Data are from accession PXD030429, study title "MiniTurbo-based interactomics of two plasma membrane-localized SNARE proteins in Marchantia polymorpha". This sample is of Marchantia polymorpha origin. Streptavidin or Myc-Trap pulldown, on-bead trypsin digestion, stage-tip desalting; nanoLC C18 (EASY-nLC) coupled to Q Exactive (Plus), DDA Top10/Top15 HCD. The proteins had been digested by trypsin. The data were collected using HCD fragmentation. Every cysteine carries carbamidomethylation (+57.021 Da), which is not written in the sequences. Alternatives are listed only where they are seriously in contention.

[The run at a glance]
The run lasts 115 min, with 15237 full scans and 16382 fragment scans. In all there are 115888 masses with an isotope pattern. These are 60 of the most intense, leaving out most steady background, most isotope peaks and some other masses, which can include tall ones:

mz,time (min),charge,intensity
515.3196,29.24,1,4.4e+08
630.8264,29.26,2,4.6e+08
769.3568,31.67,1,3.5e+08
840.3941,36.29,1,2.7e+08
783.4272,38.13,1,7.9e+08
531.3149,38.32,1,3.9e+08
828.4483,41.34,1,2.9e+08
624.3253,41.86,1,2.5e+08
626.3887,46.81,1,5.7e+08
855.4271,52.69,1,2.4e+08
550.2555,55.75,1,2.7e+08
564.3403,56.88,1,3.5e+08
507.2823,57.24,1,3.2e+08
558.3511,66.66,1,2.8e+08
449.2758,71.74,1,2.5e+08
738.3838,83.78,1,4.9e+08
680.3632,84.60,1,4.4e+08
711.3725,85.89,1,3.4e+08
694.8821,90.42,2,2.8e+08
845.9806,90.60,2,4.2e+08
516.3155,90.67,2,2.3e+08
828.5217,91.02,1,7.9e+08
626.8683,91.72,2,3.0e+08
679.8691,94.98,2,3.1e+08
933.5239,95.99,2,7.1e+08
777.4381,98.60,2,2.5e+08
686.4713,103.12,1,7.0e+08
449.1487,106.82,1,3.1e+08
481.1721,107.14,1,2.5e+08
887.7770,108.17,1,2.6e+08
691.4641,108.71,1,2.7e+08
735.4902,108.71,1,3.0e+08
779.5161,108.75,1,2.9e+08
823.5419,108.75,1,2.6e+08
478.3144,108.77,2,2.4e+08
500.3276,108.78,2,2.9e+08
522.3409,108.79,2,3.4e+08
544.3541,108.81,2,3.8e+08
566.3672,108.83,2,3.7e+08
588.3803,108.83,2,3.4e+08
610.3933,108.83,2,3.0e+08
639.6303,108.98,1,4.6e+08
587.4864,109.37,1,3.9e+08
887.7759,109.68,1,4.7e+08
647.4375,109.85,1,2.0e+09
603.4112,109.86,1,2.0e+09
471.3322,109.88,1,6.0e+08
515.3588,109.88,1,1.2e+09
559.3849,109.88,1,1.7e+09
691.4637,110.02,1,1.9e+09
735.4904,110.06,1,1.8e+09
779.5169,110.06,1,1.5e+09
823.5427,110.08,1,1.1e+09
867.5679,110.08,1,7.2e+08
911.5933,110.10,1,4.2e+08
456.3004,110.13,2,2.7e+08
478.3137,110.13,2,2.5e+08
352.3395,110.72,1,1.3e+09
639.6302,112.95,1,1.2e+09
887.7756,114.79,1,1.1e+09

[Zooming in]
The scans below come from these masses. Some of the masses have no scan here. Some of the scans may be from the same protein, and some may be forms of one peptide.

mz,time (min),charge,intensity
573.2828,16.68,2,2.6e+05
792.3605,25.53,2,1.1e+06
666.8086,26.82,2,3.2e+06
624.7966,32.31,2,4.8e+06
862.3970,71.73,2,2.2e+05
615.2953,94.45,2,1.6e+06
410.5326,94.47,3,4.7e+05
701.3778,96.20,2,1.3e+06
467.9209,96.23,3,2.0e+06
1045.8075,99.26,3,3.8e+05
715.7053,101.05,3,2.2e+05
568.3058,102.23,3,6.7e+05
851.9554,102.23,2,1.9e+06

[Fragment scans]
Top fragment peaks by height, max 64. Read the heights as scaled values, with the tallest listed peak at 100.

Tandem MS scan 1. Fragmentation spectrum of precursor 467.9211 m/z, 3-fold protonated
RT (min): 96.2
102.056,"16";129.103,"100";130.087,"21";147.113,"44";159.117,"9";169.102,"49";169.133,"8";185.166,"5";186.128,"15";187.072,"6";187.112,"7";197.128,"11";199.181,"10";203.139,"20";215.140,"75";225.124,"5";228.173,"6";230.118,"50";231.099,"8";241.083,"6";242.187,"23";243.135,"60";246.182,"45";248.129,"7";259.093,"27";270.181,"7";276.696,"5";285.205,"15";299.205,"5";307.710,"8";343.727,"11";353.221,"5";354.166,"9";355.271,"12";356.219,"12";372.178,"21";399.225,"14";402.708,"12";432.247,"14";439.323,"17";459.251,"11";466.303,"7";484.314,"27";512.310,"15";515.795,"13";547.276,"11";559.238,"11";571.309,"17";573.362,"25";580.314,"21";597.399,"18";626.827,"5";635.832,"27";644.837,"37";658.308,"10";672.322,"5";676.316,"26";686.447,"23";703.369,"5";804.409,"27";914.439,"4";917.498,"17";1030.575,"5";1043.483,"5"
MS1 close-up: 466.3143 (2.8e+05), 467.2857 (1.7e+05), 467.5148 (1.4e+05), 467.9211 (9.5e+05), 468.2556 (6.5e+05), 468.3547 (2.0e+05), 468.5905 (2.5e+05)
Peak annotations:
ion	m/z
y1 +K	147.113
y2 +V	246.182
y4 +GE	432.247
y5 +D	547.276
y6 +E	676.316
y7 +K	804.409
y7^2	402.708
y8 +L	917.498
y8^2	459.251
y9 +L	1030.575
y9^2	515.795
y10^2 +E	580.314
y11^2 +E	644.837
b2 +IE	243.135
b3 +E	372.178
y1-H2O	129.103
y1-NH3	130.087
y2-H2O	228.173
y6-H2O	658.308
y10-H2O^2	571.309
y11-H2O^2	635.832
b2-H2O	225.124
b3-H2O	354.166
a2	215.140
int(GE)	187.072
int(EE-CO)	231.099
int(EE-H2O)	241.083
int(LK)	242.187
int(EE)	259.093
int(LLK)	355.271
int(ELL)	356.219
int(ELLK)	484.314
imm(E)	102.056
Peptide matches:
1. IEELLKEDGEVK (secure, 99%)

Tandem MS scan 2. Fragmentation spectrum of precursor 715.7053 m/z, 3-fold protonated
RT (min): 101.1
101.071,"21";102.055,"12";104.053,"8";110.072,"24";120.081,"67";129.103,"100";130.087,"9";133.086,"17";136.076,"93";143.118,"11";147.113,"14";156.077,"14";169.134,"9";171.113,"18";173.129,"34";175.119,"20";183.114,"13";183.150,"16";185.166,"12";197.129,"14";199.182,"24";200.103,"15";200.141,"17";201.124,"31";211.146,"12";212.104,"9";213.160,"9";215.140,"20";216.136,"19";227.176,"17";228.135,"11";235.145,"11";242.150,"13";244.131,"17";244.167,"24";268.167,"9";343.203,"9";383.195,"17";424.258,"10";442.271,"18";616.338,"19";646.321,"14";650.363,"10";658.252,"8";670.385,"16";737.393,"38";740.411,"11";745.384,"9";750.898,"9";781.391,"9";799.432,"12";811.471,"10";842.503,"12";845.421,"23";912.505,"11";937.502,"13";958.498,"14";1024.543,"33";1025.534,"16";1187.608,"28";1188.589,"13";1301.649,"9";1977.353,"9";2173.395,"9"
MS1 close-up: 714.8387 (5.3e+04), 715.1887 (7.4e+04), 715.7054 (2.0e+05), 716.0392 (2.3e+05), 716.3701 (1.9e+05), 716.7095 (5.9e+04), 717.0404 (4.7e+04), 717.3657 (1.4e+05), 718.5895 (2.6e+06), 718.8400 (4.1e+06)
Peak annotations:
ion	m/z
y1 +K	147.113
y2 +P	244.167
y4 +PT	442.271
y6 +AH	650.363
y7 +S	737.393
y9 +SI	937.502
y10 +S	1024.543
y11 +Y	1187.608
b2 +SK	216.136
b6	646.321
b8 +AQ	845.421
b9 +L	958.498
y1-H2O	129.103
y1-NH3	130.087
y4-H2O	424.258
imm(Q)	101.071
imm(M)	104.053
imm(H)	110.072
imm(Y)	136.076
Peptide matches:
1. SKDAMLAQLYSSISAHPTPK (secure, 99%)

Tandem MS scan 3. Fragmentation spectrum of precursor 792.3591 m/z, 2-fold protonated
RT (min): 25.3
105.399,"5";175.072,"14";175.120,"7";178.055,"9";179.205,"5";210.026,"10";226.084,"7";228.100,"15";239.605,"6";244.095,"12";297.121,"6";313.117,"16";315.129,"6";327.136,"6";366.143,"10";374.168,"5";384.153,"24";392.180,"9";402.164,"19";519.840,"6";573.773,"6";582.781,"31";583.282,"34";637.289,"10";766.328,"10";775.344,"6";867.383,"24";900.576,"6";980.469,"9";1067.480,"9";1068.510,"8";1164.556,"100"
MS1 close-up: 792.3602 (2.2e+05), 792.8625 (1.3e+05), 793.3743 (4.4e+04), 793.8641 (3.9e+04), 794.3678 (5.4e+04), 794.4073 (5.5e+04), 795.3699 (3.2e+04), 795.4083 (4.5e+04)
Peak annotations:
ion	m/z
y1 +R	175.120
y6	637.289
y7 +E	766.328
y8 +T	867.383
y9 +L	980.469
y11 +PS	1164.556
y11^2	582.781
b2 +SS	175.072
y11-H2O^2	573.773
b3-H2O	244.095
b5-H2O	402.164
y11^2 13C	583.282
Peptide matches:
1. SSSSAPSLTESNSSSR (secure, 99%)

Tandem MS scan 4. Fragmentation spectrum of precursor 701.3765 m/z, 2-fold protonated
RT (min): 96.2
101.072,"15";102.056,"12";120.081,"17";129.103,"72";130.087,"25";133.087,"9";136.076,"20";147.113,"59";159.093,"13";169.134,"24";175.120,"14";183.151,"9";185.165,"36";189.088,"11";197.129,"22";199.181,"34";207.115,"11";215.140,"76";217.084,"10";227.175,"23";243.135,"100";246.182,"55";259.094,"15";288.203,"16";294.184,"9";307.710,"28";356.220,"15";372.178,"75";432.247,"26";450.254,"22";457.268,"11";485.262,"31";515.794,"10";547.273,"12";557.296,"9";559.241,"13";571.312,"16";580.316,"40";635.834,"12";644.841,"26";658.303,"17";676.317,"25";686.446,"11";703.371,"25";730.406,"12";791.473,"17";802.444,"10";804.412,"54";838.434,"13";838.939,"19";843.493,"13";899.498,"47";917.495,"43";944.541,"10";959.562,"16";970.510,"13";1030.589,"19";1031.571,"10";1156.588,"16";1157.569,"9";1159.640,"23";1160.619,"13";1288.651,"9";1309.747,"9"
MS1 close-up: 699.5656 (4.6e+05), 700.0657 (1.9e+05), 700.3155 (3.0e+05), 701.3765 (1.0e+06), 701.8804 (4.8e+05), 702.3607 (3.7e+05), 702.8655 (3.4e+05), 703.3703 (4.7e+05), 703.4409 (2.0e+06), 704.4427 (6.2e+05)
The same neutral mass as scan 1, at another charge and at about the same time. Recurring here: that scan's y5, y6, y7, y8, y9, y9^2, y10^2 and y11^2.
Peak annotations:
ion	m/z
y1 +K	147.113
y2 +V	246.182
y4 +GE	432.247
y5 +D	547.273
y6 +E	676.317
y7 +K	804.412
y8 +L	917.495
y9 +L	1030.589
y9^2	515.794
y10^2 +E	580.316
y11^2 +E	644.841
b2 +IE	243.135
b3 +E	372.178
b4 +L	485.262
b8	970.510
y1-H2O	129.103
y1-NH3	130.087
y6-H2O	658.303
y10-H2O^2	571.312
y11-H2O^2	635.834
a2	215.140
a4	457.268
int(LL-CO)	199.181
int(LL)	227.175
int(EE)	259.094
int(ELL)	356.220
imm(E)	102.056
Peptide matches:
1. IEELLKEDGEVK (secure, 99%)

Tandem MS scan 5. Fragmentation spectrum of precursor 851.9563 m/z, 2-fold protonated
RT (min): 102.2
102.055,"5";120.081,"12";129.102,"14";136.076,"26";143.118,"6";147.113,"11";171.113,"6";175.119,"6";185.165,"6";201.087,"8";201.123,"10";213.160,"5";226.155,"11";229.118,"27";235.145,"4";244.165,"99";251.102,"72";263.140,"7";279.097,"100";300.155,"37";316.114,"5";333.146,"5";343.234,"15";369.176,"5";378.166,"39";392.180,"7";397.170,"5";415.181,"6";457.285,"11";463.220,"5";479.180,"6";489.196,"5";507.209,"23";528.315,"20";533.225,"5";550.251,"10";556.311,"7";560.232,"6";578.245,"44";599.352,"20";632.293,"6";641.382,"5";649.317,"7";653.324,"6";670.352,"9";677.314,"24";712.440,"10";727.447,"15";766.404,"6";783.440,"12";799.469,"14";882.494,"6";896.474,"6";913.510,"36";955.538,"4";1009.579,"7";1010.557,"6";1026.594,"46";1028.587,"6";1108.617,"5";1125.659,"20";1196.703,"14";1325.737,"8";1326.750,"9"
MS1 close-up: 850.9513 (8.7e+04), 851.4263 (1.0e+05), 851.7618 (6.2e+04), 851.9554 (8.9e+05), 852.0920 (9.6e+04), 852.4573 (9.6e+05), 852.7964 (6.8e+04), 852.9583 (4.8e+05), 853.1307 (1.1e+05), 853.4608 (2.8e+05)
Peak annotations:
ion	m/z
y1 +K	147.113
y2 +P	244.165
y3 +V	343.234
y5 +AN	528.315
y6 +A	599.352
y7 +L	712.440
y8 +S	799.469
y9 +N	913.510
y10 +L	1026.594
y11 +V	1125.659
y12 +A	1196.703
y13 +E	1325.737
b2 +DY	279.097
b3 +V	378.166
b4 +E	507.209
b5 +A	578.245
b6 +V	677.314
y1-H2O	129.102
y2-H2O	226.155
b4-H2O	489.196
b5-H2O	560.232
a2	251.102
a5	550.251
a6	649.317
int(AV-CO)	143.118
int(AV)	171.113
int(VL-CO)	185.165
int(EA)	201.087
int(SL)	201.123
int(VL)	213.160
int(VE)	229.118
int(YV-CO)	235.145
int(YV)	263.140
int(VEA)	300.155
int(YVE)	392.180
int(YVEA)	463.220
imm(E)	102.055
imm(Y)	136.076
y13 13C	1326.750
Peptide matches:
1. DYVEAVLNSLAANVPK (secure, 99%)

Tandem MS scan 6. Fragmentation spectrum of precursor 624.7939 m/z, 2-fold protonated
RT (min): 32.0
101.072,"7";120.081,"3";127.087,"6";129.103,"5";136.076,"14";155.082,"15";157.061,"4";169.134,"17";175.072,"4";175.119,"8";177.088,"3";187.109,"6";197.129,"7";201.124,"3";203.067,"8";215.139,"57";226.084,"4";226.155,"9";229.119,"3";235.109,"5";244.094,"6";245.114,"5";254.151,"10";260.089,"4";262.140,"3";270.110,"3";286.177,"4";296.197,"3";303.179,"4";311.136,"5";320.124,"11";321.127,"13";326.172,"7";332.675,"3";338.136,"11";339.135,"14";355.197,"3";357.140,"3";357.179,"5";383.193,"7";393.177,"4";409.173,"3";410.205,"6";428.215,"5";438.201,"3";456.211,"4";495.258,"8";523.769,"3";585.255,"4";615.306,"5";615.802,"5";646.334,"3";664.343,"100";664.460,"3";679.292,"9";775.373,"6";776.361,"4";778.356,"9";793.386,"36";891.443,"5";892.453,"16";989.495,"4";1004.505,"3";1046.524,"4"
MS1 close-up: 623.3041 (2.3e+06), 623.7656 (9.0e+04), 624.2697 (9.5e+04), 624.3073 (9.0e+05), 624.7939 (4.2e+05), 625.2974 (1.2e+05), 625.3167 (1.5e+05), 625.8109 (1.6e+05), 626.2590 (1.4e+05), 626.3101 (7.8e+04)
Peak annotations:
ion	m/z
y1 +R	175.119
y2 +Q	303.179
y5 +PTY	664.343
y5^2	332.675
y6 +E	793.386
y7 +V	892.453
y8^2 +P	495.258
y9 +G	1046.524
y9^2	523.769
b2 +SD	203.067
b3 +G	260.089
b4 +P	357.140
b5 +V	456.211
b6 +E	585.255
y5-H2O	646.334
y6-H2O	775.373
y6-NH3	776.361
b4-H2O	339.135
b5-H2O	438.201
a2	175.072
a5	428.215
int(GP-CO)	127.087
int(GP)	155.082
int(PV-CO)	169.134
int(PV)	197.129
int(VE-CO)	201.124
int(VE)	229.119
int(GPV)	254.151
int(DGP)	270.110
int(PVE)	326.172
int(GPVE)	383.193
int(TYQ)	393.177
imm(Q)	101.072
imm(Y)	136.076
Peptide matches:
1. SDGPVEPTYQR (secure, 99%)

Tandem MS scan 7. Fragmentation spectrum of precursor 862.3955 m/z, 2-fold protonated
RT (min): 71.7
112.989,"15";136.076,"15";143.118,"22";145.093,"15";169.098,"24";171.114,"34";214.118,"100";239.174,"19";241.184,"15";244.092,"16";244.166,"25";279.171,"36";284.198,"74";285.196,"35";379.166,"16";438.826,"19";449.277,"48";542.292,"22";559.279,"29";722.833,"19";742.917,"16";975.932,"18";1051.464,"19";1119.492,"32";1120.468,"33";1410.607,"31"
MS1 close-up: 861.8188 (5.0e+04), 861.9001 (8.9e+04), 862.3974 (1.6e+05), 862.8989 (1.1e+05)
Peak annotations:
ion	m/z
y2 +PK	244.166
y6	542.292
y12	1120.468
b3 +AAA	214.118
Peptide matches:
1. AAAVSGFSDSSSN[+0.9840]GPGSPK (uncertain, 40%)
2. AAAVSGFSDSSSNGPGSPK with an M+1 precursor (outside chance, 20%)
3. other (uncertain, 40%)
The extra dalton could be deamidation or an isotope peak.

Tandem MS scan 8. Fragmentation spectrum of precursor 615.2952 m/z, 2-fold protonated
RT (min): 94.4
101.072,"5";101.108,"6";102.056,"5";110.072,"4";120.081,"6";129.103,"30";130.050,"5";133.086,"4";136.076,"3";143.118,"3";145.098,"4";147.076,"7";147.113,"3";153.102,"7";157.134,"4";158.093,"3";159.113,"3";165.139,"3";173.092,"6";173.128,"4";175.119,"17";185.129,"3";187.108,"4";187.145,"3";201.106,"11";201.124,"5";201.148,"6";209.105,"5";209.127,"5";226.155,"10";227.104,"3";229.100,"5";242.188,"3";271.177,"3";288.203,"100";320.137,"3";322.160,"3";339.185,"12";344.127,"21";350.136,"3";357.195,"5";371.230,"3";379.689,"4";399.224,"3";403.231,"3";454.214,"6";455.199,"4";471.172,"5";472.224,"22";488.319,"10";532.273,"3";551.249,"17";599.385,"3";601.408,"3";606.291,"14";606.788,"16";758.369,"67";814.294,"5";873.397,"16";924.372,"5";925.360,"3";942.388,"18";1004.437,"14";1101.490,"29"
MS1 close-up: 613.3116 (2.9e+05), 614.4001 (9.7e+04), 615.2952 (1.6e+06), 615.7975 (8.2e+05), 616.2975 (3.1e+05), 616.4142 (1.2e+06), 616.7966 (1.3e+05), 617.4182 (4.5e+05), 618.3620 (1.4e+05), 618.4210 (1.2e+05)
Peak annotations:
ion	m/z
y1 +R	175.119
y2 +L	288.203
y3 +D	403.231
y4 +E	532.273
y6 +PE	758.369
y6^2	379.689
y7 +D	873.397
y8 +M	1004.437
y9 +P	1101.490
y9^2	551.249
b2 +KP	226.155
b3 +M	357.195
b4 +D	472.224
b8	942.388
y1-NH3	158.093
y2-NH3	271.177
y5-H2O^2	322.160
b2-NH3	209.127
b3-H2O	339.185
b4-H2O	454.214
b4-NH3	455.199
b8-H2O	924.372
b8-NH3	925.360
a1	101.108
precursor-H2O^2	606.291
precursor-NH3^2	606.788
int(PM-CO)	201.106
int(PE)	227.104
int(PM)	229.100
int(PMD)	344.127
int(DPEE)	471.172
imm(E)	102.056
Peptide matches:
1. KPMDPEEDLR (secure, 99%)

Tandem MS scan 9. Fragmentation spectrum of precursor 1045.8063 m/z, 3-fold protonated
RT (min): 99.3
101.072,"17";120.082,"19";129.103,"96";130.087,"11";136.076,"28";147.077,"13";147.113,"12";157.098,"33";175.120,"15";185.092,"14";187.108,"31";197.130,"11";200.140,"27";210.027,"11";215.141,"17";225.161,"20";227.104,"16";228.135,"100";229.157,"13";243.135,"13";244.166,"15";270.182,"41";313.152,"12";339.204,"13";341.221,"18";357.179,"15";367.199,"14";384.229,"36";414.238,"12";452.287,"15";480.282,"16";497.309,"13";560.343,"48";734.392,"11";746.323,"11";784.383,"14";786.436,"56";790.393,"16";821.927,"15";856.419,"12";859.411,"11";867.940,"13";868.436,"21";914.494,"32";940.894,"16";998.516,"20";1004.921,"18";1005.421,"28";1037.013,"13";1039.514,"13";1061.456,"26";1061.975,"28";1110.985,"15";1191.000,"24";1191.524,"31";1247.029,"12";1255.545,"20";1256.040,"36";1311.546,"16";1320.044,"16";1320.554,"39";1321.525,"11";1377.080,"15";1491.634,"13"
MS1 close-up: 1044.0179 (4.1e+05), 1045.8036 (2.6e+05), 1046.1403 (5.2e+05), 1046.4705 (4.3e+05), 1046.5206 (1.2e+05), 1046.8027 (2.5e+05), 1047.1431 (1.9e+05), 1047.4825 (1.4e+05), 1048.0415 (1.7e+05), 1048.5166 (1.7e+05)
Peak annotations:
ion	m/z
y1 +K	147.113
y5	560.343
y7 +PE	786.436
y9 +GA	914.494
y14	1491.634
y14^2	746.323
y19^2	1004.921
y20^2 +I	1061.456
y21^2 +V	1110.985
y22^2 +C	1191.000
y23^2 +E	1255.545
y24^2 +E	1320.044
b2 +GV	157.098
b3 +I	270.182
b4 +N	384.229
b5 +L	497.309
y1-NH3	130.087
y23-NH3^2	1247.029
y24-NH3^2	1311.546
b4-NH3	367.199
b5-NH3	480.282
a2	129.103
int(IN-CO)	200.140
int(LE-CO)	215.141
int(PE)	227.104
int(IN)	228.135
int(LE)	243.135
int(INL)	341.221
int(NLE)	357.179
int(PTSK)	414.238
y19^2 13C	1005.421
y23^2 13C	1256.040
y24^2 13C	1320.554
Peptide matches:
1. GVINLEECVIEDASDSDMEDGAPEPTSKK (secure, 99%)

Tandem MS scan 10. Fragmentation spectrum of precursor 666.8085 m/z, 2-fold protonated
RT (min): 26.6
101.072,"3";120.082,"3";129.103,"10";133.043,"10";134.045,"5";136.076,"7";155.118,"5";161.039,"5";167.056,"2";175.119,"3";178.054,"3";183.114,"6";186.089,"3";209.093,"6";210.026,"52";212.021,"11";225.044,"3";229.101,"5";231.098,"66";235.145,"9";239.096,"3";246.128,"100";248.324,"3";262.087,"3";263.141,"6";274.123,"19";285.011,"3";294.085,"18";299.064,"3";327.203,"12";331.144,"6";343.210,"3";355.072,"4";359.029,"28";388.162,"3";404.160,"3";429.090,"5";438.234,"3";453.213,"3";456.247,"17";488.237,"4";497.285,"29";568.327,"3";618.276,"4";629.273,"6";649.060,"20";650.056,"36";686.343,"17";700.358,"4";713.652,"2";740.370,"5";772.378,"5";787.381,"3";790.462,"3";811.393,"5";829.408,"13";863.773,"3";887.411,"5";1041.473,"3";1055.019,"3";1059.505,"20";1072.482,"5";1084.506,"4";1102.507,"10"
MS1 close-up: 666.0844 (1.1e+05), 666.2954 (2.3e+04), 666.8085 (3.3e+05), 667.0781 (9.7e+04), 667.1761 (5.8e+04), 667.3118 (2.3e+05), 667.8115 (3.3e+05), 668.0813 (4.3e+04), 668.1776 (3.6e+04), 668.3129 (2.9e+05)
Peak annotations:
ion	m/z
y1 +D	134.045
y2 +P	231.098
y4 +KE	488.237
y6 +PT	686.343
y7 +T	787.381
y11	1059.505
b2 +CI	274.123
b3 +G	331.144
b4 +G	388.162
b11	1102.507
y11-H2O	1041.473
b7-H2O	629.273
b11-H2O	1084.506
a1	133.043
a2	246.128
int(PTK)	327.203
int(PTKE)	456.247
Peptide matches:
1. CIGGGTTPTKEPD (secure, 99%)

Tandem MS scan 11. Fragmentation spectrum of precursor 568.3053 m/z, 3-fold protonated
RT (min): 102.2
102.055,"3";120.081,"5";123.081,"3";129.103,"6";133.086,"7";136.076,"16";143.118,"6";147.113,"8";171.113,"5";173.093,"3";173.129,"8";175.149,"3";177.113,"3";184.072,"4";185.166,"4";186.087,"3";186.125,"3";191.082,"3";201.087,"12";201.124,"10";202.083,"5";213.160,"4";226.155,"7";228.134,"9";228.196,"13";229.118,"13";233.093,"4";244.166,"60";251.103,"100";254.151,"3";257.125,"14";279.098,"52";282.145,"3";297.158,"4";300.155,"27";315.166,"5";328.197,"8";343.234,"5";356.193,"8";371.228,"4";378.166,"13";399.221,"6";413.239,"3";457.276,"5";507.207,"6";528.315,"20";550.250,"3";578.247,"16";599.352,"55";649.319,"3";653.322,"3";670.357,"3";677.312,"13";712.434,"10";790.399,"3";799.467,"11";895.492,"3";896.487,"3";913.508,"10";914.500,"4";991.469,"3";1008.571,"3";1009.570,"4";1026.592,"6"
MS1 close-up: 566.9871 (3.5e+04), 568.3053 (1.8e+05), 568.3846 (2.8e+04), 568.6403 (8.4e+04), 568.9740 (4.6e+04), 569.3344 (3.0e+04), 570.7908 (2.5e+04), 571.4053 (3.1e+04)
The same neutral mass as scan 5, at another charge and at about the same time. The peaks in common include that scan's y2, y3, y5, y6, y7, y8, y9 and y10.
Peak annotations:
ion	m/z
y1 +K	147.113
y2 +P	244.166
y3 +V	343.234
y4 +N	457.276
y5 +A	528.315
y6 +A	599.352
y7 +L	712.434
y8 +S	799.467
y9 +N	913.508
y10 +L	1026.592
b2 +DY	279.098
b3 +V	378.166
b4 +E	507.207
b5 +A	578.247
b6 +V	677.312
b7 +L	790.399
b9 +NS	991.469
y1-H2O	129.103
y2-H2O	226.155
y9-H2O	895.492
y9-NH3	896.487
y10-NH3	1009.570
a2	251.103
a5	550.250
a6	649.319
int(AV-CO)	143.118
int(AV)	171.113
int(EA-CO)	173.093
int(SL-CO)	173.129
int(NS-H2O)	184.072
int(VL-CO)	185.166
int(AN)	186.087
int(EA)	201.087
int(SL)	201.124
int(NS)	202.083
int(VL)	213.160
int(LN)	228.134
int(VE)	229.118
int(AAN)	257.125
int(VEA-H2O)	282.145
int(LNS-H2O)	297.158
int(VEA)	300.155
int(LNS)	315.166
int(AANV)	356.193
int(VEAV)	399.221
int(EAVL)	413.239
imm(E)	102.055
imm(Y)	136.076
Peptide matches:
1. DYVEAVLNSLAANVPK (secure, 99%)

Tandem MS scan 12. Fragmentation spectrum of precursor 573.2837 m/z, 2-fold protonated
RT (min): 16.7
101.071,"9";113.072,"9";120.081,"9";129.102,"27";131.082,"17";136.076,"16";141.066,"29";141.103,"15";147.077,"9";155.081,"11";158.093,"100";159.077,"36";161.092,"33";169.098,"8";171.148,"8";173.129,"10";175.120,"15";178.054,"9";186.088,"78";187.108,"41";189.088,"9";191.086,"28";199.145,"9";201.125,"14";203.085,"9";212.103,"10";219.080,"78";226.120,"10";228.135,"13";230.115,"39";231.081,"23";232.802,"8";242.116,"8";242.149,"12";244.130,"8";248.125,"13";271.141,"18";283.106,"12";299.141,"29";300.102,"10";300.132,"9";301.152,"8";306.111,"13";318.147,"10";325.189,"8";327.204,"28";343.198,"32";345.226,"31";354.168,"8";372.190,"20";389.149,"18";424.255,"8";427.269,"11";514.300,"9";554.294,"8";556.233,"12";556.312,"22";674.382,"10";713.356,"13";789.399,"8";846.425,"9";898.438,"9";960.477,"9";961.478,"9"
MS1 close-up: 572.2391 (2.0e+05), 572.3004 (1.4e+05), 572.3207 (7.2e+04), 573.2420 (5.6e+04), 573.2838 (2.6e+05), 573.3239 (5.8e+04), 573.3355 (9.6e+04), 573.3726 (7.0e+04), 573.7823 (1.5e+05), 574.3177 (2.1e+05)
Peak annotations:
ion	m/z
y2 +AA	161.092
y3 +S	248.125
y7	674.382
y8 +D	789.399
y9 +G	846.425
y10 +N	960.477
b2 +NA	186.088
b3 +N	300.132
b9	898.438
y3-H2O	230.115
y4-H2O	343.198
b3-NH3	283.106
a2	158.093
int(ANKI)	427.269
y10 13C	961.478
Peptide matches:
1. NANGDANKISAA (secure, 99%)

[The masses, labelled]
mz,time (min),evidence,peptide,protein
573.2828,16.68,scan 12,NANGDANKISAA,dynamin GTPase (A0A176WGT2)
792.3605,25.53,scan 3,SSSSAPSLTESNSSSR,dynamin GTPase (A0A176WGT2)
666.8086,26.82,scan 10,CIGGGTTPTKEPD,dynamin GTPase (A0A176WGT2)
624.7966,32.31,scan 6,SDGPVEPTYQR,dynamin GTPase (A0A176WGT2)
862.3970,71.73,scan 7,AAAVSGFSDSSSN[+0.9840]GPGSPK (only a guess),"dynamin GTPase (A0A176WGT2), if the peptide is right"
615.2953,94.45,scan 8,KPMDPEEDLR,dynamin GTPase (A0A176WGT2)
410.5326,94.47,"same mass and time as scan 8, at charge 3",KPMDPEEDLR,dynamin GTPase (A0A176WGT2)
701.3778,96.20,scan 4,IEELLKEDGEVK,dynamin GTPase (A0A176WGT2)
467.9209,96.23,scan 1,IEELLKEDGEVK,dynamin GTPase (A0A176WGT2)
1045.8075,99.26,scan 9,GVINLEECVIEDASDSDMEDGAPEPTSKK,dynamin GTPase (A0A176WGT2)
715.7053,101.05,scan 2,SKDAMLAQLYSSISAHPTPK,dynamin GTPase (A0A176WGT2)
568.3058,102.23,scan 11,DYVEAVLNSLAANVPK,dynamin GTPase (A0A176WGT2)
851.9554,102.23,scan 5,DYVEAVLNSLAANVPK,dynamin GTPase (A0A176WGT2)

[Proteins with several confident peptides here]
- Scans 1, 2, 3, 4, 5, 6, 8, 9, 10, 11 and 12: 9 peptides of dynamin GTPase (AXG93_1838s1110, A0A176WGT2). These scans cover residues 619-647, 654-665, 707-719, 731-767, 775-790 and 800-831 of its 955 residues. Scan 7 may belong here too.